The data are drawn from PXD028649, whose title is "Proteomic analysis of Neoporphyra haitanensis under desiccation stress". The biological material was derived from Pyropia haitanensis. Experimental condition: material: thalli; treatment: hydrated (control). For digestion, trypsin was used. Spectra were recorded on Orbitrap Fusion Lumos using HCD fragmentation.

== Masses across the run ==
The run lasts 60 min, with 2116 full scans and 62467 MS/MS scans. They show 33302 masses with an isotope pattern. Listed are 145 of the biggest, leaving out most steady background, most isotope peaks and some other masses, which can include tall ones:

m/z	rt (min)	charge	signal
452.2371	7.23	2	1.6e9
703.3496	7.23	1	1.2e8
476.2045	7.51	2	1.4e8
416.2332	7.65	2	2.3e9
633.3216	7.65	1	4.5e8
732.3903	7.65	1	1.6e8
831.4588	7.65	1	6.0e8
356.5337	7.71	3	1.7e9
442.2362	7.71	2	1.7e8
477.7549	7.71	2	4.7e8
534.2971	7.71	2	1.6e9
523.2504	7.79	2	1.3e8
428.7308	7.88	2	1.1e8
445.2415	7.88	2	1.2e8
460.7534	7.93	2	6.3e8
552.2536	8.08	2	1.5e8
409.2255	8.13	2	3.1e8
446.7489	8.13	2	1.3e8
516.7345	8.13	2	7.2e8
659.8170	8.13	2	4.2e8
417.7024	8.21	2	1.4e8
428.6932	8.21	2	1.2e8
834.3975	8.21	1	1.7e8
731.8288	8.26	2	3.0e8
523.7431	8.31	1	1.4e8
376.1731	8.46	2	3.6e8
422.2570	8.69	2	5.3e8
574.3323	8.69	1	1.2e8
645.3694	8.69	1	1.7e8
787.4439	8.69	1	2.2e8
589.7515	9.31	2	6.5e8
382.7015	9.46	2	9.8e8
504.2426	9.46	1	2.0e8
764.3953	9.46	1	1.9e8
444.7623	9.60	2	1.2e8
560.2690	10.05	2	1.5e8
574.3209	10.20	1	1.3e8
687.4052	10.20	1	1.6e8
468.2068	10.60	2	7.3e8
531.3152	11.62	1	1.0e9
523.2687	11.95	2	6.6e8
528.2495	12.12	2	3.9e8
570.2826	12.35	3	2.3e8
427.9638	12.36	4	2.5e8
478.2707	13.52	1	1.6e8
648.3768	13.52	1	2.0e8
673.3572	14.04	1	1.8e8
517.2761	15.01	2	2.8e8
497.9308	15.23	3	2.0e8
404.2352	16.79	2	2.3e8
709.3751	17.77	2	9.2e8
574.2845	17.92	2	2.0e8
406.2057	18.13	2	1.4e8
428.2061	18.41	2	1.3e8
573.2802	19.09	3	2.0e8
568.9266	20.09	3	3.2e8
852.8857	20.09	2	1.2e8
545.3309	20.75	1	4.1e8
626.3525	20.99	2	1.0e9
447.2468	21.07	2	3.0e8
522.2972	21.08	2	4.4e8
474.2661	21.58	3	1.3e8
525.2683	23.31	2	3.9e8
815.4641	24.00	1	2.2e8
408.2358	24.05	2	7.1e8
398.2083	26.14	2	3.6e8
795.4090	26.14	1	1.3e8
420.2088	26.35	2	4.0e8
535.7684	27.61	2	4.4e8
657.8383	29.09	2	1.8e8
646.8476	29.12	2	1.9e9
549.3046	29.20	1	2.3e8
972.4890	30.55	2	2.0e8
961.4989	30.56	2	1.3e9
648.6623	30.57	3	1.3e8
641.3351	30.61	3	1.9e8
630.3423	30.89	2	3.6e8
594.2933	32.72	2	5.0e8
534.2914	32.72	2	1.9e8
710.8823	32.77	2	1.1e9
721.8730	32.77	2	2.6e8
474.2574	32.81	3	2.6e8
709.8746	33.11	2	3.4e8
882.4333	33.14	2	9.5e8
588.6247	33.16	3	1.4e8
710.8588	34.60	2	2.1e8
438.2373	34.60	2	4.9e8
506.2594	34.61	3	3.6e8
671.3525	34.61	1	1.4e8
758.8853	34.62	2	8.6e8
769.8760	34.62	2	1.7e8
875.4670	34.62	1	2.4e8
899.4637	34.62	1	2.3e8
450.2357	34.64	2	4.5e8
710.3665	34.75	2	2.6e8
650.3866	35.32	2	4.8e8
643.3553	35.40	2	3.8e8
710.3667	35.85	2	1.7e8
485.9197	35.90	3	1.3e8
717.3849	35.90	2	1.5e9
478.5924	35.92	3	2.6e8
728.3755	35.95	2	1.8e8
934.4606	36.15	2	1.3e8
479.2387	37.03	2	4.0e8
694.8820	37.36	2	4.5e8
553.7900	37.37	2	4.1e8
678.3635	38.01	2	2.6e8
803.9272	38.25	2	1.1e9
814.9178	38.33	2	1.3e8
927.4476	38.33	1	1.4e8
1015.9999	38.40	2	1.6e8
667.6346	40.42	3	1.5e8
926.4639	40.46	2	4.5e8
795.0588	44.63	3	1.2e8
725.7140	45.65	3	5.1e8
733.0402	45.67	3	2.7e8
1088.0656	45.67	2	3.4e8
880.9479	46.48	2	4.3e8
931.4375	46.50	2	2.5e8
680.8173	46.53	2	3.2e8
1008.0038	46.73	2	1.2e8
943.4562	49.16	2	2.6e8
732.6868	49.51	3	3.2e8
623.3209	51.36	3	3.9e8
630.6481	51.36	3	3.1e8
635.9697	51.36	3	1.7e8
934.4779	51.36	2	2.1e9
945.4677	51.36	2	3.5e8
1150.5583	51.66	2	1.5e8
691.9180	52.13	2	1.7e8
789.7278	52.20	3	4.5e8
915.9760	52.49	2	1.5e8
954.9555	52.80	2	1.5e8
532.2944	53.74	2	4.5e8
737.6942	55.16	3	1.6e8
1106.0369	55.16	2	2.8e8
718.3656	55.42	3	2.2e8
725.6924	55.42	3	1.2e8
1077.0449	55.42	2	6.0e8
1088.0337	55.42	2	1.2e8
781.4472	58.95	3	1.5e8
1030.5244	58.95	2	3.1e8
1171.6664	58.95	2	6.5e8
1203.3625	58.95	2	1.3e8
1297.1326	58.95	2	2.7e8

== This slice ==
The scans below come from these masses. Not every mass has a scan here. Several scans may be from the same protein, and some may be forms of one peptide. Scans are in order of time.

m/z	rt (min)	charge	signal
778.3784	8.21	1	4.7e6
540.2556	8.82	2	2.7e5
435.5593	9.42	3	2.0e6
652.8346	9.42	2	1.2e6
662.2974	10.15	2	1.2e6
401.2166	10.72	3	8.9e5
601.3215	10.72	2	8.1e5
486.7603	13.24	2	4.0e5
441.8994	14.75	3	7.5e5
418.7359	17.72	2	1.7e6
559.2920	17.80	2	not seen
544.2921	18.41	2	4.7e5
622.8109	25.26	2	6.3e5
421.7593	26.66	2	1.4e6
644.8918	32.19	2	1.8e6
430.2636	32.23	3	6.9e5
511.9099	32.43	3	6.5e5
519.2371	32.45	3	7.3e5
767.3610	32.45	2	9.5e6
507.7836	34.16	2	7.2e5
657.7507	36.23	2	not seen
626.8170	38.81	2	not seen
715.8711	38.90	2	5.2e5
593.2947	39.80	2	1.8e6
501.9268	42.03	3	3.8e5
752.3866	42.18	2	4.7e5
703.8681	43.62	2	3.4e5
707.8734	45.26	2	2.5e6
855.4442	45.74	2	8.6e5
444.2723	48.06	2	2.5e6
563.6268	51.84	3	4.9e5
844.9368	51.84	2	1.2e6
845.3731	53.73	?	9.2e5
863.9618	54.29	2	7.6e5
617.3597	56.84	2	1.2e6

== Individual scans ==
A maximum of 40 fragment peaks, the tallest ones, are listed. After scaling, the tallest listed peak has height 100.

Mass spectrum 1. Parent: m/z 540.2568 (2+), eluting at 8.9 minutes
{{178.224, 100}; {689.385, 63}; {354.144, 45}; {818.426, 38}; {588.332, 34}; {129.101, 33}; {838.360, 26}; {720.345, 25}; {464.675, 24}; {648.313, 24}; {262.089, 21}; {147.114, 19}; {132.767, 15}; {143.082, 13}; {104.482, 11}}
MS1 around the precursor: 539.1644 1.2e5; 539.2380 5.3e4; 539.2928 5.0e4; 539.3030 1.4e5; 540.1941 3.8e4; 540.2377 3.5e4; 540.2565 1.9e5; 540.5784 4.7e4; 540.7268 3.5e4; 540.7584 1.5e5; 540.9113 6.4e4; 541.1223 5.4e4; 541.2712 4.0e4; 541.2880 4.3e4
Peptide call: NM[+15.9949]ETGAALEK
Confidence: 0.90
Could also be: none found
Labelled peaks: 129.101 y1-H2O, 147.114 y1, 262.089 b2, 588.332 y6, 689.385 y7, 818.426 y8

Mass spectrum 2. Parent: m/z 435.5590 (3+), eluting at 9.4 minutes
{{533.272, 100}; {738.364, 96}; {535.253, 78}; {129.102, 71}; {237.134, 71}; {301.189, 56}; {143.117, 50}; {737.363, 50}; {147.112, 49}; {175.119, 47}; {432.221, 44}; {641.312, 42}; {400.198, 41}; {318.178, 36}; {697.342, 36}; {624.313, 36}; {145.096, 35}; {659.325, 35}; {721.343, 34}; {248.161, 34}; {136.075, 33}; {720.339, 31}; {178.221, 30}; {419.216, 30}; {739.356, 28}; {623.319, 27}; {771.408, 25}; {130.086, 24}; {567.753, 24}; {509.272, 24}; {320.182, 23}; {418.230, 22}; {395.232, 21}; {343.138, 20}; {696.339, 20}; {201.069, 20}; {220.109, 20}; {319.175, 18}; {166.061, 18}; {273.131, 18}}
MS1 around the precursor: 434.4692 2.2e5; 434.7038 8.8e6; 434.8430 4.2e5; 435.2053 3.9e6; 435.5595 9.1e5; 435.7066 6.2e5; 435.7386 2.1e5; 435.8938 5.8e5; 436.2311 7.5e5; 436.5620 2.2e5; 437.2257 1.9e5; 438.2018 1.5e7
Peptide call: VHYTGTLTNGNK
Confidence: 0.99
Could also be: none found
Labelled peaks: 129.102 y1-H2O, 130.086 y1-NH3, 136.075 immonium Y, 147.112 y1, 237.134 b2, 318.178 y3, 400.198 b3, 432.221 y4, 533.272 y5, 641.312 b6-H2O, 659.325 b6

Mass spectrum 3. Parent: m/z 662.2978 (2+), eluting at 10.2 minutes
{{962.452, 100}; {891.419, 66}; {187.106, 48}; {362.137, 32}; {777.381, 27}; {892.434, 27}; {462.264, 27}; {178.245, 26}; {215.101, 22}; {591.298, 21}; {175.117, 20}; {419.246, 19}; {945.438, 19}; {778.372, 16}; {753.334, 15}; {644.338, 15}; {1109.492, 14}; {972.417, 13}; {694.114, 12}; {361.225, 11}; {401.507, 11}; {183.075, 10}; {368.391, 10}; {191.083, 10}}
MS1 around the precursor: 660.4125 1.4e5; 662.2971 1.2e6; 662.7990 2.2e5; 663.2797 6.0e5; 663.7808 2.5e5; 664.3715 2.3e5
Peptide call: DVM[+15.9949]ANDAETSVR
Confidence: 0.99
Could also be: none found
Labelled peaks: 175.117 y1, 187.106 a2, 215.101 b2, 361.225 y3, 362.137 b3, 462.264 y4, 644.338 y6-H2O, 777.381 y7, 891.419 y8, 945.438 y9-NH3, 962.452 y9, 1109.492 y10

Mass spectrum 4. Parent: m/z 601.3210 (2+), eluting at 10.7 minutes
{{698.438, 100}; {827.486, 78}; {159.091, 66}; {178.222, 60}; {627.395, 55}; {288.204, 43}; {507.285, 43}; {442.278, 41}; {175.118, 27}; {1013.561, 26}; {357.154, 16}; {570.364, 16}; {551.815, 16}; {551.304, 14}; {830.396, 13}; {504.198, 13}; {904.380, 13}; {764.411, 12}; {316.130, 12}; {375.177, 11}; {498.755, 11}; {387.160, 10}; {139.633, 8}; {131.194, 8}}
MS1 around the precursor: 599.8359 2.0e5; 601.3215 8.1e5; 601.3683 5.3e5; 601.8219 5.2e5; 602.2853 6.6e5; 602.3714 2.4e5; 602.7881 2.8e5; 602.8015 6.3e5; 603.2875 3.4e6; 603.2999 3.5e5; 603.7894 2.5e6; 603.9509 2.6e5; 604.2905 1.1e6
Peptide call: STWEAGKPVAR
Confidence: 0.99
Could also be: none found
Labelled peaks: 159.091 immonium W, 175.118 y1, 316.130 int WE, 357.154 b3-H2O, 442.278 y4, 507.285 y9(2+), 570.364 y5, 627.395 y6, 698.438 y7, 827.486 y8, 1013.561 y9

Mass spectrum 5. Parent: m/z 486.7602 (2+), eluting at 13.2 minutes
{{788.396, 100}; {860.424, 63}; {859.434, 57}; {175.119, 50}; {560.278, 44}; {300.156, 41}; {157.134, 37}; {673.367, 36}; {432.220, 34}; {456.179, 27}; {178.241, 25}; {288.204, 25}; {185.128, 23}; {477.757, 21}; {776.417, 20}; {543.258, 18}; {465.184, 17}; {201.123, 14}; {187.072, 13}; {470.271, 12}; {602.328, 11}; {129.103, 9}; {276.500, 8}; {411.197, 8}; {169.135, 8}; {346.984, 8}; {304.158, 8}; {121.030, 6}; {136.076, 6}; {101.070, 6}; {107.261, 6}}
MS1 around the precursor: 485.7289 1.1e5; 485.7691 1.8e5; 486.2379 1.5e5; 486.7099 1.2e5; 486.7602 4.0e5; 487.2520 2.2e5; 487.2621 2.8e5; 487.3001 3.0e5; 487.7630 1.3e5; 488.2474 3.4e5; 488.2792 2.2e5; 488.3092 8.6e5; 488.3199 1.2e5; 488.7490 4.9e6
Peptide call: LADLQAGER
Confidence: 0.99
Could also be: none found
Labelled peaks: 101.070 immonium Q, 157.134 a2, 175.119 y1, 185.128 b2, 187.072 int AD, 300.156 b3, 304.158 y2, 432.220 y4, 477.757 parent-H2O(2+), 543.258 y5-NH3, 560.278 y5, 673.367 y6, 788.396 y7, 859.434 y8

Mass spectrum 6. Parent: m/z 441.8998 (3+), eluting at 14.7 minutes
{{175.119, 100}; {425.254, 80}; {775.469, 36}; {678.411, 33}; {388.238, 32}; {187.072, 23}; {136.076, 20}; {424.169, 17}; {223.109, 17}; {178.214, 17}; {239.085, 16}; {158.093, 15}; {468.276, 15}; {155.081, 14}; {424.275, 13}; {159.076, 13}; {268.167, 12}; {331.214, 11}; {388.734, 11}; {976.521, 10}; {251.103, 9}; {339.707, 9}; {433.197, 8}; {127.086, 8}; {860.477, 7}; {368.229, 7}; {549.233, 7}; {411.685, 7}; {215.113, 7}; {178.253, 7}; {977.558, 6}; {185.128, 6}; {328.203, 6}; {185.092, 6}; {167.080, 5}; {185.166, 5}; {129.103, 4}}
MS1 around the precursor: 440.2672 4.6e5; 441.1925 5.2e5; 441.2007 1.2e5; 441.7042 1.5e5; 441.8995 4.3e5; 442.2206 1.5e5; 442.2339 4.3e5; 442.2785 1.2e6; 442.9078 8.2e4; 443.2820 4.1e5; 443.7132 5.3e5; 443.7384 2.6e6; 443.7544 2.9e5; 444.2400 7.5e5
Peptide call: PSYSNPPLHGVR
Confidence: 0.99
Could also be: none found
Labelled peaks: 136.076 immonium Y, 158.093 y1-NH3, 167.080 b2-H2O, 175.119 y1, 185.092 b2, 223.109 int SY-CO, 251.103 int SY, 331.214 y3, 339.707 y6(2+), 388.238 y7(2+), 468.276 y4, 549.233 b5, 678.411 y6, 775.469 y7, 976.521 y9

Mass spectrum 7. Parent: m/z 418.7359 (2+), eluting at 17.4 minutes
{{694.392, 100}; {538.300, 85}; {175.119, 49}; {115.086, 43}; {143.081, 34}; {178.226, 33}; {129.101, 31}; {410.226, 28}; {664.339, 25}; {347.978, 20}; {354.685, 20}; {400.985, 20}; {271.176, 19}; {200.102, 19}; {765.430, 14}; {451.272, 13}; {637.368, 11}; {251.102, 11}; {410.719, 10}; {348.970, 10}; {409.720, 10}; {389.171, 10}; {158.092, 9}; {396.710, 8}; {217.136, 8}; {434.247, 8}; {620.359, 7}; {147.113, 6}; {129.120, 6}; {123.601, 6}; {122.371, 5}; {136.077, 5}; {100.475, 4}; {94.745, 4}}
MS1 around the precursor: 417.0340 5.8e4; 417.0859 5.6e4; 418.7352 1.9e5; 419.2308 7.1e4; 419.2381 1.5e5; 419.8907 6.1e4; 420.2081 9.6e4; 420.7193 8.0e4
Peptide call: AAGVSYLR
Confidence: 0.99
Could also be: none found
Labelled peaks: 115.086 a2, 136.077 immonium Y, 143.081 b2, 158.092 y1-NH3, 175.119 y1, 200.102 b3, 251.102 int SY, 271.176 y2-NH3, 410.226 parent-NH3(2+), 434.247 y3-NH3, 451.272 y3, 538.300 y4, 637.368 y5, 694.392 y6, 765.430 y7

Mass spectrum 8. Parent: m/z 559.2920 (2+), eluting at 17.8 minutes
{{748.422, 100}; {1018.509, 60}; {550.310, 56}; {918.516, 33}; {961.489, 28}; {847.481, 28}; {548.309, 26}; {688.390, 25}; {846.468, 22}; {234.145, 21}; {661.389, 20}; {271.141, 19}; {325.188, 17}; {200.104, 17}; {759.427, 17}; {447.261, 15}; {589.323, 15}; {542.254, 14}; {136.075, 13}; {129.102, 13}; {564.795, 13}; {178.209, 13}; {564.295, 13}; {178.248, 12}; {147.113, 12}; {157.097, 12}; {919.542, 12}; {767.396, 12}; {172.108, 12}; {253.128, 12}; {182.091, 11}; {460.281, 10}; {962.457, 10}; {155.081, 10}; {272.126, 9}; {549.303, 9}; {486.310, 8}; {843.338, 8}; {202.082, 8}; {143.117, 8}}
Peptide call: VGDSAVELAEK
Confidence: 0.99
Could also be: none found
Labelled peaks: 129.102 a2, 147.113 y1, 157.097 b2, 272.126 b3, 460.281 y4, 589.323 y5, 688.390 y6, 759.427 y7, 846.468 y8, 961.489 y9, 1018.509 y10

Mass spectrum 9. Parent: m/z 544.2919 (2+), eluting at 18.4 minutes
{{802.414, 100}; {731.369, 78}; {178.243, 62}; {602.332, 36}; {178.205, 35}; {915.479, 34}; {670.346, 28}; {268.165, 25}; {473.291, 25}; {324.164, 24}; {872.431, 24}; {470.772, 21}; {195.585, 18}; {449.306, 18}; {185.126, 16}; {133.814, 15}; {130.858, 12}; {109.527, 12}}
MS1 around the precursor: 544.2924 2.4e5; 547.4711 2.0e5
Peptide call: ATLAEEGGLAR
Confidence: 0.98
Could also be: none found
Labelled peaks: 268.165 b3-H2O, 473.291 y5, 602.332 y6, 731.369 y7, 802.414 y8, 915.479 y9

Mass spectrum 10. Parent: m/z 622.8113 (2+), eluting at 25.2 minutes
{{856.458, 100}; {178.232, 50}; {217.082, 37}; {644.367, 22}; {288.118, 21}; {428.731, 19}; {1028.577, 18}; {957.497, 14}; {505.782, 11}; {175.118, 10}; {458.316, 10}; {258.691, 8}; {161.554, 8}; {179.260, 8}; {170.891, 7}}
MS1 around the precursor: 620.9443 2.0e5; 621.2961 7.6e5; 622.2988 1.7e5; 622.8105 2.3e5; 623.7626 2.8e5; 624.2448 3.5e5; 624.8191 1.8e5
Peptide call: TDATPDADGLIR
Confidence: 0.99
Could also be: none found
Labelled peaks: 175.118 y1, 217.082 b2, 288.118 b3, 428.731 y8(2+), 458.316 y4, 644.367 y6, 856.458 y8, 957.497 y9

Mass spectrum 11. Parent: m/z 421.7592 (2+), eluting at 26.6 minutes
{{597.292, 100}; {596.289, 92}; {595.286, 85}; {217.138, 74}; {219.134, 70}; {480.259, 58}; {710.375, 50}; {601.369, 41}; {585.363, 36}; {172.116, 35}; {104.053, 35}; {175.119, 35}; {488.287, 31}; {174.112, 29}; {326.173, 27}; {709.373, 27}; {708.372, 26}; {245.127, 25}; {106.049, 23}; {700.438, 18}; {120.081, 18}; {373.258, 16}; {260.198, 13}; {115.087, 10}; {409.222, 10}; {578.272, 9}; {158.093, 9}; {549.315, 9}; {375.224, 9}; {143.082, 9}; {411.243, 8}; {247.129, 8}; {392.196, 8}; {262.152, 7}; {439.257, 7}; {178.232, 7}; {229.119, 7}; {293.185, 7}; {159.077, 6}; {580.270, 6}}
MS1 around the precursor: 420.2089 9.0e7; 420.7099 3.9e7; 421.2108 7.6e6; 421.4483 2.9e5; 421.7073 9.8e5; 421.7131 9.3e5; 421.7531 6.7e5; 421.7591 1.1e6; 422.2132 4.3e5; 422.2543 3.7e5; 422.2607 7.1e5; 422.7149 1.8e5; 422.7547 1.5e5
Peptide call: AAVLN[+0.9840]VVR
Confidence: 0.99
Could also be: none found
Labelled peaks: 115.087 a2, 143.082 b2, 158.093 y1-NH3, 175.119 y1, 373.258 y3, 488.287 y4, 601.369 y5, 700.438 y6

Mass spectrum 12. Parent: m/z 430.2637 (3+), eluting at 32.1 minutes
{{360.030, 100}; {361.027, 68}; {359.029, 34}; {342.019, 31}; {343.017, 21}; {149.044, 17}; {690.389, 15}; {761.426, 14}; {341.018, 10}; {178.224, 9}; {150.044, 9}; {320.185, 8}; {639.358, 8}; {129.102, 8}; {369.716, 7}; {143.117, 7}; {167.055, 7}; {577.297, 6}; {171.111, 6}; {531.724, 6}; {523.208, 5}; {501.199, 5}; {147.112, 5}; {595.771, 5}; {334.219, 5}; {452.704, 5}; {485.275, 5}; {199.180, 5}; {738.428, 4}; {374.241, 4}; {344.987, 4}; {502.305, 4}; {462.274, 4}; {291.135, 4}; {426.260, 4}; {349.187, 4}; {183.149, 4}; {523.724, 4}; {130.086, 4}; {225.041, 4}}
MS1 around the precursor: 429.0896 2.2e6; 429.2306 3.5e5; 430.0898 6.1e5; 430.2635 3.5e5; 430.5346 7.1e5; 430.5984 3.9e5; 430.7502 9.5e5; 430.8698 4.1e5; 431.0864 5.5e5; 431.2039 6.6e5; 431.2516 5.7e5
Peptide call: NPILLVHQIGGK
Confidence: 0.90
Could also be: none found
Labelled peaks: 129.102 y1-H2O, 130.086 y1-NH3, 147.112 y1, 320.185 y6(2+), 369.716 y7(2+), 374.241 y4, 426.260 y8(2+), 485.275 y5-NH3, 502.305 y5, 639.358 y6, 738.428 y7

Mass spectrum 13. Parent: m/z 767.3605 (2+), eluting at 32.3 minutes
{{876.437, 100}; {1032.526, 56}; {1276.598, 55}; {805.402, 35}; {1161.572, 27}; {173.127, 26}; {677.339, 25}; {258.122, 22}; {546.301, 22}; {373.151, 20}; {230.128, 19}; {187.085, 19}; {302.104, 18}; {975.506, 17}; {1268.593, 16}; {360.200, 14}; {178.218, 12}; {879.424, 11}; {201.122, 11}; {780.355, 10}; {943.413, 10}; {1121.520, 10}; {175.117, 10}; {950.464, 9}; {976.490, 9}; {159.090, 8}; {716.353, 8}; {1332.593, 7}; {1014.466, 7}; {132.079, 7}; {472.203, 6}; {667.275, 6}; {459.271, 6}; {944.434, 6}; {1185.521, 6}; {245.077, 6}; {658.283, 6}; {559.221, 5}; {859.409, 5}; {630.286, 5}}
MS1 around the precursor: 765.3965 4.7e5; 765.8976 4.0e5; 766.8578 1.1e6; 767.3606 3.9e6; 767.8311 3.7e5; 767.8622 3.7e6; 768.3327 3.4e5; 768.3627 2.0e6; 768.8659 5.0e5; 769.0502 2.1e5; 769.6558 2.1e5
Peptide call: AWDEGVAQMSVGQR
Confidence: 0.99
Could also be: none found
Labelled peaks: 159.090 immonium W, 175.117 y1, 230.128 a2, 245.077 int DE, 258.122 b2, 360.200 y3, 373.151 b3, 459.271 y4, 546.301 y5, 559.221 b5, 630.286 y12-NH3(2+), 658.283 b6, 677.339 y6, 805.402 y7, 859.409 y8-NH3, 876.437 y8, 975.506 y9, 1032.526 y10, 1161.572 y11, 1276.598 y12

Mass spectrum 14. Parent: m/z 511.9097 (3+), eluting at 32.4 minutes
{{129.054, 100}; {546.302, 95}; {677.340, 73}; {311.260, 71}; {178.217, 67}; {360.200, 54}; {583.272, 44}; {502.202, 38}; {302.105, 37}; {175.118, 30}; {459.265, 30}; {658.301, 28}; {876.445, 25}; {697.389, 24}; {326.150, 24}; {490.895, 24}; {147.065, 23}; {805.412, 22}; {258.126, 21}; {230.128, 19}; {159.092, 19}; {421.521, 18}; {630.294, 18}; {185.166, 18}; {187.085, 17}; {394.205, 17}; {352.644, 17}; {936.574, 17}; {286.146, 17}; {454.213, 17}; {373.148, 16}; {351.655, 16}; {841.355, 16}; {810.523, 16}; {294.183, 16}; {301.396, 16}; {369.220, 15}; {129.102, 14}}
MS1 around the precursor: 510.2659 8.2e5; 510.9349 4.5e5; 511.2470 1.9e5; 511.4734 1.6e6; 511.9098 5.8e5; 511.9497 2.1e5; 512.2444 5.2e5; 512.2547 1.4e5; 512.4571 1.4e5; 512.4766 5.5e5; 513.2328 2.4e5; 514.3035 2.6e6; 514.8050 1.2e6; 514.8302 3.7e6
Same neutral mass as scan 13, at another charge and at about the same time. The peaks in common include that scan's b3, y1, y3, y4, y5, y6, y7 and y8.
Peptide call: AWDEGVAQMSVGQR
Confidence: 0.99
Could also be: none found
Labelled peaks: 159.092 immonium W, 175.118 y1, 230.128 a2, 258.126 b2, 286.146 y2-NH3, 360.200 y3, 373.148 b3, 394.205 y7-H2O(2+), 459.265 y4, 502.202 b4, 546.302 y5, 630.294 y12-NH3(2+), 677.340 y6, 805.412 y7, 876.445 y8

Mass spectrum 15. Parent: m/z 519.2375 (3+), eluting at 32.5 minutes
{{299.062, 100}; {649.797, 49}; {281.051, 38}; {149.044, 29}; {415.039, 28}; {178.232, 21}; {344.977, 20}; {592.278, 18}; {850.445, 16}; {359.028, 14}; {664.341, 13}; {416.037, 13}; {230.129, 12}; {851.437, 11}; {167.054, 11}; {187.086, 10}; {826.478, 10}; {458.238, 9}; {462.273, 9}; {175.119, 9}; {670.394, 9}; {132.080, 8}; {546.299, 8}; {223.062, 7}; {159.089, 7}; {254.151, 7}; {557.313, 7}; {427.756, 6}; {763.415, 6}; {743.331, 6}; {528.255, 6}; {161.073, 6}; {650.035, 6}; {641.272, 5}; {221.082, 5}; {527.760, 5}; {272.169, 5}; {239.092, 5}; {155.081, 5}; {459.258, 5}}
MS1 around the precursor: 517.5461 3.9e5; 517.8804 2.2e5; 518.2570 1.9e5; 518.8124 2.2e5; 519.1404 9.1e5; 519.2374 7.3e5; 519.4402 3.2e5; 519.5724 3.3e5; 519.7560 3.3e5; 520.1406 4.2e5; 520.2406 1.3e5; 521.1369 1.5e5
Peptide call: AWDEGVAQMSVGQR and a sodium ion in place of a proton (+21.982 Da), position not fixed by the fragments
Confidence: 0.40
Could also be: none found
Labelled peaks: 159.089 immonium W, 175.119 y1, 230.129 a2, 546.299 y5, 592.278 y11(2+), 641.272 y12-NH3(2+), 649.797 y12(2+)

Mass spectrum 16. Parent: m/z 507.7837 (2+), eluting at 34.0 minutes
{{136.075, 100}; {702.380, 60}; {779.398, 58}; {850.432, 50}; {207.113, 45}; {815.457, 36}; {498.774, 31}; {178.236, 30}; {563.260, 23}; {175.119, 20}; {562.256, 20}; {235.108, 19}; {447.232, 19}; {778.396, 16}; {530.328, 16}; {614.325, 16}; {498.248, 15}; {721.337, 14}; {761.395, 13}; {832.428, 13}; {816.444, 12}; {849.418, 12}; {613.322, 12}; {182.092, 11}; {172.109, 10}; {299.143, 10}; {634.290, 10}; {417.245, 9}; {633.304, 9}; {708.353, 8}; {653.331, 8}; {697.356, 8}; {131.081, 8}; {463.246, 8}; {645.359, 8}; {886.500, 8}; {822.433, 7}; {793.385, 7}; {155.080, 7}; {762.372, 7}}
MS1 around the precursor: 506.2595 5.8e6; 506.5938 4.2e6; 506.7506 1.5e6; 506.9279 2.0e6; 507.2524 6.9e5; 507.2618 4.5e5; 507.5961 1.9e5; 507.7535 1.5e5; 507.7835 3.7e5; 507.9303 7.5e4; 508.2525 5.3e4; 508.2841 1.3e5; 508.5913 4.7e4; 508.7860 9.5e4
Peptide call: QAIGDLLER
Confidence: 0.99
Could also be: none found
Labelled peaks: 172.109 a2, 175.119 y1, 182.092 b2-H2O, 417.245 y3, 498.774 parent-H2O(2+), 530.328 y4, 645.359 y5, 702.380 y6, 815.457 y7, 822.433 b8-H2O, 886.500 y8

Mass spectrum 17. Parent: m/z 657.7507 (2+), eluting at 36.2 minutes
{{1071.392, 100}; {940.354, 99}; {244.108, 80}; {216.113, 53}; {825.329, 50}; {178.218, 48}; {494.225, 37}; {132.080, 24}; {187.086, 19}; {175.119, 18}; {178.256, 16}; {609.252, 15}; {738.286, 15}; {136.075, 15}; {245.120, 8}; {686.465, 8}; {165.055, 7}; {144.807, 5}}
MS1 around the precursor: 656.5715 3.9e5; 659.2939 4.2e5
Peptide call: GWMDSEDGMMR
Confidence: 0.99
Could also be: none found
Labelled peaks: 175.119 y1, 216.113 a2, 244.108 b2, 494.225 y4, 609.252 y5, 738.286 y6, 825.329 y7, 940.354 y8, 1071.392 y9

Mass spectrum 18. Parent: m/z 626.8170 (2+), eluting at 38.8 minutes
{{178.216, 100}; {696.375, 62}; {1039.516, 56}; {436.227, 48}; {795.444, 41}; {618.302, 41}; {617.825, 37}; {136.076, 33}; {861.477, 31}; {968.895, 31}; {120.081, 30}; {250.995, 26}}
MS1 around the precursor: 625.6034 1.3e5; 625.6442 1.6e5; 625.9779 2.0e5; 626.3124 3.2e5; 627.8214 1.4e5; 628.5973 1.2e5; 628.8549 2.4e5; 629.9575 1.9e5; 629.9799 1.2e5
Peptide call: VNDEVFIAMSK
Confidence: 0.90
Could also be: none found
Labelled peaks: 120.081 immonium F, 436.227 y4, 618.302 parent-NH3(2+), 696.375 y6, 795.444 y7, 1039.516 y9

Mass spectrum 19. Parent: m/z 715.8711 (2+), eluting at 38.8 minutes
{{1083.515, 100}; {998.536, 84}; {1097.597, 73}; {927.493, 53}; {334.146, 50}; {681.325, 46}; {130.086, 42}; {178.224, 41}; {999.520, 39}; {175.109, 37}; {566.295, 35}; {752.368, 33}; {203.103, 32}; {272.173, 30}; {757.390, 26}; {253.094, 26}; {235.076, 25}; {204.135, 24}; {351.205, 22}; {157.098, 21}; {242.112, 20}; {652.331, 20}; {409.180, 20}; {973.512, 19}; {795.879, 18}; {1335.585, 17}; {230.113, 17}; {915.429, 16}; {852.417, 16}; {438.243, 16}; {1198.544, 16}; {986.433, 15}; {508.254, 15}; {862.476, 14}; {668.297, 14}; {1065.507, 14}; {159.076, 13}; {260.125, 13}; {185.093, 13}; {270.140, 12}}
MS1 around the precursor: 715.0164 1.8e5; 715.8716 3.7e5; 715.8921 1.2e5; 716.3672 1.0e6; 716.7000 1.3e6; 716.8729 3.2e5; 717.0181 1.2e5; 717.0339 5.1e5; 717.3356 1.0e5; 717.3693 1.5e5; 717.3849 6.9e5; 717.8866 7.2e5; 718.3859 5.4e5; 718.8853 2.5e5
Peptide call: none found

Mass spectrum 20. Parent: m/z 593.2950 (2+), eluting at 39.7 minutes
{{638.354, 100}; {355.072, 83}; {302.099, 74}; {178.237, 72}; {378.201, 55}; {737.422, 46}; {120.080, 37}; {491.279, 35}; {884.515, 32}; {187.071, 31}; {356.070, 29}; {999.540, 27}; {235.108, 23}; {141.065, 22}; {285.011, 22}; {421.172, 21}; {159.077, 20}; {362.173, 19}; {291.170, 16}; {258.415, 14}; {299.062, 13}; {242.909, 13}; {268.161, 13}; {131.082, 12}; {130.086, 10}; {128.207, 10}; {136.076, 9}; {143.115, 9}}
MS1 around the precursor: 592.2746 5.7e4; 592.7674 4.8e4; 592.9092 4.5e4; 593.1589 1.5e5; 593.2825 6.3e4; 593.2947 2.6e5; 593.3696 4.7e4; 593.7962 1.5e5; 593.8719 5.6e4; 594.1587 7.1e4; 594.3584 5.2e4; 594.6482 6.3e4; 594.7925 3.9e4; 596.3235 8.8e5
Peptide call: ADDFVFISGSK
Confidence: 0.99
Could also be: none found
Labelled peaks: 120.080 immonium F, 130.086 y1-NH3, 159.077 a2, 187.071 b2, 291.170 y3, 302.099 b3, 362.173 int DFV, 378.201 y4, 491.279 y5, 638.354 y6, 737.422 y7

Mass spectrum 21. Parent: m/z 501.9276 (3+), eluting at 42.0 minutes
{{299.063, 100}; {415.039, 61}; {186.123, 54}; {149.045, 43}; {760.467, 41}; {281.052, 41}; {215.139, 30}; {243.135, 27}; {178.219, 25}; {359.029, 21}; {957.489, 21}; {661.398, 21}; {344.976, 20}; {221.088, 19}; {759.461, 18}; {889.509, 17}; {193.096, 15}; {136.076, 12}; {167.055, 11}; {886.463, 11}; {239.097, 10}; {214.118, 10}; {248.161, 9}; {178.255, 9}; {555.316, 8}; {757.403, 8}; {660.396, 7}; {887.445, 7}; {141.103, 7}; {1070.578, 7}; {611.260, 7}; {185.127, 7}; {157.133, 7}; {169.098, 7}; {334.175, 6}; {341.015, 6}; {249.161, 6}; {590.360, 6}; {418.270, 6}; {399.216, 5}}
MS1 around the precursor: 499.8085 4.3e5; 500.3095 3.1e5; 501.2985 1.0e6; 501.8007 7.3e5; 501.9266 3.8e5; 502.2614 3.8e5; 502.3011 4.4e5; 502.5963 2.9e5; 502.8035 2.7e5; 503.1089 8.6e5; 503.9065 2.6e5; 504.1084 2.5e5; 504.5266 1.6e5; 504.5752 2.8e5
Peptide call: NVGYLAEAMHAVTK
Confidence: 0.99
Could also be: none found
Labelled peaks: 136.076 immonium Y, 186.123 a2, 214.118 b2, 248.161 y2, 418.270 y4, 555.316 y5, 757.403 y7, 957.489 y9, 1070.578 y10

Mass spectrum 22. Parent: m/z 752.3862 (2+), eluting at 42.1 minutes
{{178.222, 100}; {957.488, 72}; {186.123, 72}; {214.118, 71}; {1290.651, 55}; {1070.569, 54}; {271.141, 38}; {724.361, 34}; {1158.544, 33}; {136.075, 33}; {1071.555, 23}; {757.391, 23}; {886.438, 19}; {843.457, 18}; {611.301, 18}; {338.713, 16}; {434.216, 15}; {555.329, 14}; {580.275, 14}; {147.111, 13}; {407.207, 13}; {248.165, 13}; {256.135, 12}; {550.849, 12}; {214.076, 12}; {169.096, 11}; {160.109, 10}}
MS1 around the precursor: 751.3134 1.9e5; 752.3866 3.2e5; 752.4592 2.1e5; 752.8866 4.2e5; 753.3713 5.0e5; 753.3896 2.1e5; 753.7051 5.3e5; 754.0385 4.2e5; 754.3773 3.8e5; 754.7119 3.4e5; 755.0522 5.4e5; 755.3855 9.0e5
Same neutral mass as scan 21, in a different charge state and at about the same time. Recurring here: that scan's b2, y2, y5, y7, y9 and y10.
Peptide call: NVGYLAEAMHAVTK
Confidence: 0.99
Could also be: none found
Labelled peaks: 136.075 immonium Y, 147.111 y1, 186.123 a2, 214.118 b2, 248.165 y2, 271.141 b3, 555.329 y5, 757.391 y7, 886.438 y8, 957.488 y9, 1070.569 y10, 1290.651 y12

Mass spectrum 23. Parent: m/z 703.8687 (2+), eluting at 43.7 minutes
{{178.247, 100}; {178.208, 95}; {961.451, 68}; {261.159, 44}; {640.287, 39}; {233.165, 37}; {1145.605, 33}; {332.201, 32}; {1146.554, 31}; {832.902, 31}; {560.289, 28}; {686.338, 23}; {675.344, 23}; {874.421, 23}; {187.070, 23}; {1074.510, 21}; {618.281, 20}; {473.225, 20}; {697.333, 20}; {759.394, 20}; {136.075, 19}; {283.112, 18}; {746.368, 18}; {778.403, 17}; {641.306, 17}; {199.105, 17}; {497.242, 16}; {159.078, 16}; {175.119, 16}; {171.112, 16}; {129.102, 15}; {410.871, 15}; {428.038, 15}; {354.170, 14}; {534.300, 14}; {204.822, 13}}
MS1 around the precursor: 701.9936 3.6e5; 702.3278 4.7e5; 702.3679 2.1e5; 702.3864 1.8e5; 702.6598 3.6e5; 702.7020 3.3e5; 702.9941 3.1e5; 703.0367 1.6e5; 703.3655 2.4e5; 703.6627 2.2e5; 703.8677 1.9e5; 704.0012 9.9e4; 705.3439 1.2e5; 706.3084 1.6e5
Peptide call: FLALSQADAQWR as its M+1 isotope
Confidence: 0.99
Could also be: none found
Labelled peaks: 175.119 y1, 233.165 a2, 261.159 b2, 332.201 b3, 560.289 y4, 746.368 y6, 874.421 y7, 961.451 y8

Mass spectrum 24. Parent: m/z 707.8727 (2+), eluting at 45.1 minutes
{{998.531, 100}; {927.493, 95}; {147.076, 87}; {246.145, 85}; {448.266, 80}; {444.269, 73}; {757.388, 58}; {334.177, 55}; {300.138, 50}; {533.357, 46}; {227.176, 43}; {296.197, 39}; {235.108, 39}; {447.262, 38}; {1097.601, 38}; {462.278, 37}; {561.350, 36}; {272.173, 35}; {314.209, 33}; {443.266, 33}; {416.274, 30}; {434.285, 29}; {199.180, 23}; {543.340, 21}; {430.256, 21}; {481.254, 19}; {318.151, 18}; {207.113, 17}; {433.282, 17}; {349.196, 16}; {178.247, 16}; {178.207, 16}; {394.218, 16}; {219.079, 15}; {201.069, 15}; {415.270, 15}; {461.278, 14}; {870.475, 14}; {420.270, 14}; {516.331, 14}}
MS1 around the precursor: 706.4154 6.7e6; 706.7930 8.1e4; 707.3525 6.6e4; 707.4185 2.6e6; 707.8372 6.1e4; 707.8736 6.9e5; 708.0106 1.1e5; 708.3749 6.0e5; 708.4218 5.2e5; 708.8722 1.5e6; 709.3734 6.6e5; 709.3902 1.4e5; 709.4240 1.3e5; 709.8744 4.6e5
Peptide call: no peptide assigned

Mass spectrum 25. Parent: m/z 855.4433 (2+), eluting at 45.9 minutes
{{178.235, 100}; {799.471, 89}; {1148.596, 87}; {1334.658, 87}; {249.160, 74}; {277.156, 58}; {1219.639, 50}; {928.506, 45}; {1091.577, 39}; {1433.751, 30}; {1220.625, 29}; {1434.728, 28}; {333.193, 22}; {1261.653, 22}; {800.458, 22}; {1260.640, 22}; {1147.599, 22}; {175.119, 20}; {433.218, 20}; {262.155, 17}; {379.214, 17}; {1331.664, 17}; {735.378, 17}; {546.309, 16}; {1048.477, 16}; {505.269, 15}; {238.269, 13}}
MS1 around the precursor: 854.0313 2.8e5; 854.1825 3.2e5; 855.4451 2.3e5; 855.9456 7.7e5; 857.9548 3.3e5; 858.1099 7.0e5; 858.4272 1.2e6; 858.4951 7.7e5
Peptide call: YLVDAGYEPVVLESR
Confidence: 0.99
Could also be: none found
Labelled peaks: 175.119 y1, 249.160 a2, 262.155 y2, 277.156 b2, 799.471 y7, 928.506 y8, 1091.577 y9, 1148.596 y10, 1219.639 y11, 1334.658 y12, 1433.751 y13

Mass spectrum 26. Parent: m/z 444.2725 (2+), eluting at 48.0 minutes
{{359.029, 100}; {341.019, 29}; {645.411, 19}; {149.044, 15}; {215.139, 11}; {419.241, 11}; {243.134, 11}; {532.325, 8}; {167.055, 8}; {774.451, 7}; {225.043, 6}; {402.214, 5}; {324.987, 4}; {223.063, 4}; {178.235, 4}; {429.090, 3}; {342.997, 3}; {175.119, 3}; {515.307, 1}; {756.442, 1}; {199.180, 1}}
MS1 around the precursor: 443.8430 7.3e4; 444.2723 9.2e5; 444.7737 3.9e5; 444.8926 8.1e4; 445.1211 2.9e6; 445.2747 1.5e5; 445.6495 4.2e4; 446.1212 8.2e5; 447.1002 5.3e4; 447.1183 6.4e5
Peptide call: LEILPFR
Confidence: 0.99
Could also be: none found
Labelled peaks: 175.119 y1, 215.139 a2, 243.134 b2, 402.214 y3-NH3, 419.241 y3, 515.307 y4-NH3, 532.325 y4, 645.411 y5, 756.442 y6-H2O, 774.451 y6

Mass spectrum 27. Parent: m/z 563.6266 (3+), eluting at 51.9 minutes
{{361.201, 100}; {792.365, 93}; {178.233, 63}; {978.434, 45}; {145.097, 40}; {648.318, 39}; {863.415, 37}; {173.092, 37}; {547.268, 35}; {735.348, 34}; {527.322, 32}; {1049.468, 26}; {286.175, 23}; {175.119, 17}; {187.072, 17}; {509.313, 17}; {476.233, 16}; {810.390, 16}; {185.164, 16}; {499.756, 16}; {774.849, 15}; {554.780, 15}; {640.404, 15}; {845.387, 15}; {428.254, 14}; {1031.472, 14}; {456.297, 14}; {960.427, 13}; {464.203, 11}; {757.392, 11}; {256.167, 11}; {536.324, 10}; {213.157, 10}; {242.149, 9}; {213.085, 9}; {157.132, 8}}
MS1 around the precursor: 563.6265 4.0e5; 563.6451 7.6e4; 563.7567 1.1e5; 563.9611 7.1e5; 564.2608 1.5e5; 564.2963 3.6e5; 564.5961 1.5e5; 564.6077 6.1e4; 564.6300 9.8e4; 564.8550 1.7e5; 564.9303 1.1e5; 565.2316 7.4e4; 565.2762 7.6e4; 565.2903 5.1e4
Peptide call: TALVAALADAGSTADWR
Confidence: 0.99
Could also be: none found
Labelled peaks: 145.097 a2, 173.092 b2, 175.119 y1, 187.072 int AD, 242.149 int VAA, 256.167 int AAL, 286.175 b3, 361.201 y2, 476.233 y3, 509.313 b6-H2O, 527.322 b6, 547.268 y4, 640.404 b7, 648.318 y5, 735.348 y6, 792.365 y7, 845.387 y8-H2O, 863.415 y8, 960.427 y9-H2O, 978.434 y9, 1031.472 y10-H2O, 1049.468 y10

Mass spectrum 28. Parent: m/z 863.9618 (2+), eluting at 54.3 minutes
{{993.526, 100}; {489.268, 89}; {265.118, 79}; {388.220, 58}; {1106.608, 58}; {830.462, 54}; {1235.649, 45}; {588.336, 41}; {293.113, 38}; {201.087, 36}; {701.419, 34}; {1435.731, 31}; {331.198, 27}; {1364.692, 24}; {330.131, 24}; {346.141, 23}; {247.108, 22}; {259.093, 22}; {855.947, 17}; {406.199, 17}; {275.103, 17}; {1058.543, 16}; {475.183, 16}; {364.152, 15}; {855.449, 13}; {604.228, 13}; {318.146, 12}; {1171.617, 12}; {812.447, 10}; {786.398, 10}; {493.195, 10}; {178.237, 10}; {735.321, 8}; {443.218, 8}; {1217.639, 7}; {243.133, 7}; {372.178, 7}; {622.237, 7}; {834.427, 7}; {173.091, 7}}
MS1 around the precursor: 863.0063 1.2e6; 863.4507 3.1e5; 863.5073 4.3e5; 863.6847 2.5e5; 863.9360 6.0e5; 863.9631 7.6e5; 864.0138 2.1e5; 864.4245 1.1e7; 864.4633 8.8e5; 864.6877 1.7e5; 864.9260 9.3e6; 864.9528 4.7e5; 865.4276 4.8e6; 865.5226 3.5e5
Peptide call: LVDEVLGDAALAAQWR
Confidence: 0.60
Could also be: none found
Labelled peaks: 855.449 parent-NH3(2+), 855.947 parent-NH3(2+)+i, 1058.543 y10, 1171.617 y11

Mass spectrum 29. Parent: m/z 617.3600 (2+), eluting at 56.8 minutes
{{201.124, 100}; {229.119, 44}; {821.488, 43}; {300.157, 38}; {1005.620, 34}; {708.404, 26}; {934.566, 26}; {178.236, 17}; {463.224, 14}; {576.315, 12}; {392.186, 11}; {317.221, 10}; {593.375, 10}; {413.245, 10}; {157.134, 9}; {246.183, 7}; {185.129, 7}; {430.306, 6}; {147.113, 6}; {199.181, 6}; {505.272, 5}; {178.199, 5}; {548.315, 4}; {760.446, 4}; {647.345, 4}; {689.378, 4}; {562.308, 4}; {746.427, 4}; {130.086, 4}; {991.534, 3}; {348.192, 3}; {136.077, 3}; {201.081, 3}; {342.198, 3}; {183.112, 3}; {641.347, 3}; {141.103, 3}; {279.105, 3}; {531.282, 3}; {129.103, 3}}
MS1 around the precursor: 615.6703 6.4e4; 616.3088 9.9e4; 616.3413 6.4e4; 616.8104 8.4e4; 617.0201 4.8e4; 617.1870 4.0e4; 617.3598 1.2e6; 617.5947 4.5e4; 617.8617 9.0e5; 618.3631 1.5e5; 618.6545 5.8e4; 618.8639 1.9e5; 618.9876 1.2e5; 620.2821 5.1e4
Peptide call: DIALIDYIAVK
Confidence: 0.99
Could also be: none found
Labelled peaks: 129.103 y1-H2O, 130.086 y1-NH3, 136.077 immonium Y, 147.113 y1, 157.134 int IA-CO, 185.129 int IA, 201.124 a2, 229.119 b2, 246.183 y2, 300.157 b3, 317.221 y3, 348.192 int YIA, 392.186 int IDY, 413.245 b4, 430.306 y4, 463.224 int DYIA, 505.272 int LIDY, 593.375 y5, 641.347 b6, 708.404 y6, 821.488 y7, 934.566 y8, 1005.620 y9

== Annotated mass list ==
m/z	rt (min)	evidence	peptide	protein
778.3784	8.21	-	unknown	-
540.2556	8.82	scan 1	NM[+15.9949]ETGAALEK	Uncharacterized protein (A0ACC3BWR1)
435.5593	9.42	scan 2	VHYTGTLTNGNK	Uncharacterized protein (A0ACC3CC75)
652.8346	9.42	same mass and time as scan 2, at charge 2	VHYTGTLTNGNK	Uncharacterized protein (A0ACC3CC75)
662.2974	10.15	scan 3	DVM[+15.9949]ANDAETSVR	Uncharacterized protein (A0ACC3CJB6)
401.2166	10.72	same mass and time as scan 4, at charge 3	STWEAGKPVAR	Uncharacterized protein (A0ACC3C0H6)
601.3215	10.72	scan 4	STWEAGKPVAR	Uncharacterized protein (A0ACC3C0H6)
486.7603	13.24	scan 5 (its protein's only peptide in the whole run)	LADLQAGER	Uncharacterized protein (A0ACC3BR28) (rests on one peptide)
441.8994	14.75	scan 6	PSYSNPPLHGVR	Uncharacterized protein (A0ACC3BWH6)
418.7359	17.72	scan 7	AAGVSYLR	Uncharacterized protein (A0ACC3C0H6)
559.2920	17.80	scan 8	VGDSAVELAEK	Uncharacterized protein (A0ACC3C2B5)
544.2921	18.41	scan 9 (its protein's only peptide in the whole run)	ATLAEEGGLAR	Uncharacterized protein (A0ACC3CG49) (rests on one peptide)
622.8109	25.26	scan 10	TDATPDADGLIR	Uncharacterized protein (A0ACC3CJL6)
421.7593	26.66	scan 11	AAVLN[+0.9840]VVR	Uncharacterized protein (A0ACC3CJB6)
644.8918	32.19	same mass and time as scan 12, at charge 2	NPILLVHQIGGK	Uncharacterized protein (A0ACC3C289)
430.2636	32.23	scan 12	NPILLVHQIGGK	Uncharacterized protein (A0ACC3C289)
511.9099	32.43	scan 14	AWDEGVAQMSVGQR	Uncharacterized protein (A0ACC3CC75)
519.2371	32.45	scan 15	AWDEGVAQMSVGQR, carrying a sodium ion in place of a proton (+21.982 Da) at an undetermined site (only a guess)	Uncharacterized protein (A0ACC3CC75), if the peptide is right
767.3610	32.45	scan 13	AWDEGVAQMSVGQR	Uncharacterized protein (A0ACC3CC75)
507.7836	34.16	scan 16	QAIGDLLER	Uncharacterized protein (A0ACC3C2B5)
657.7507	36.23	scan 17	GWMDSEDGMMR	Uncharacterized protein (A0ACC3CJB6)
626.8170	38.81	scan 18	VNDEVFIAMSK	Uncharacterized protein (A0ACC3CJL6)
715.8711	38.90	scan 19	unknown	-
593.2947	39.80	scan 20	ADDFVFISGSK	Uncharacterized protein (A0ACC3C289)
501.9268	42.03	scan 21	NVGYLAEAMHAVTK	Uncharacterized protein (A0ACC3BWH6)
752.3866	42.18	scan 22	NVGYLAEAMHAVTK	Uncharacterized protein (A0ACC3BWH6)
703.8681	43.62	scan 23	FLALSQADAQWR as its M+1 isotope	Uncharacterized protein (A0ACC3BL68)
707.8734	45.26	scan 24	unknown	-
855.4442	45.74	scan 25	YLVDAGYEPVVLESR	Uncharacterized protein (A0ACC3CJL6)
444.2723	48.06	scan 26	LEILPFR	Uncharacterized protein (A0ACC3C289)
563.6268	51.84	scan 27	TALVAALADAGSTADWR	Uncharacterized protein (A0ACC3BWH6)
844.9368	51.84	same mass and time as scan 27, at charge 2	TALVAALADAGSTADWR	Uncharacterized protein (A0ACC3BWH6)
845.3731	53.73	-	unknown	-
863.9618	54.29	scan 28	LVDEVLGDAALAAQWR (uncertain)	Uncharacterized protein (A0ACC3BWH6), if the peptide is right
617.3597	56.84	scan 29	DIALIDYIAVK	Uncharacterized protein (A0ACC3C7L9)

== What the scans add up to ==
- Scans 2, 13 and 14: 2 peptides of Uncharacterized protein (I4F81_009915, A0ACC3CC75, Pyropia yezoensis). These scans cover residues 24-35 and 58-71 of its 107 residues. Scan 15 may belong here too.
- Scans 3, 11 and 17: 3 peptides of Uncharacterized protein (I4F81_012513, A0ACC3CJB6, Pyropia yezoensis). These scans cover residues 123-142 and 230-240 of its 254 residues.
- Scans 4 and 7: 2 peptides of Uncharacterized protein (I4F81_006009, A0ACC3C0H6, Pyropia yezoensis). These scans cover residues 7-14 and 46-56 of its 71 residues.
- Scans 6, 21, 22 and 27: 3 peptides of Uncharacterized protein (I4F81_004510, A0ACC3BWH6, Pyropia yezoensis). These scans cover residues 506-517, 548-564 and 609-622 of its 625 residues. Scan 28 may belong here too.
- Scans 8 and 16: 2 peptides of Uncharacterized protein (I4F81_006651, A0ACC3C2B5, Pyropia yezoensis). These scans cover residues 179-187 and 230-240 of its 348 residues.
- Scans 10, 18 and 25: 3 peptides of Uncharacterized protein (I4F81_012550, A0ACC3CJL6, Pyropia yezoensis). These scans cover residues 108-122, 180-191 and 266-276 of its 578 residues.
- Scans 12, 20 and 26: 3 peptides of Uncharacterized protein (I4F81_007000, A0ACC3C289, Pyropia yezoensis). These scans cover residues 277-288, 386-392 and 411-421 of its 453 residues.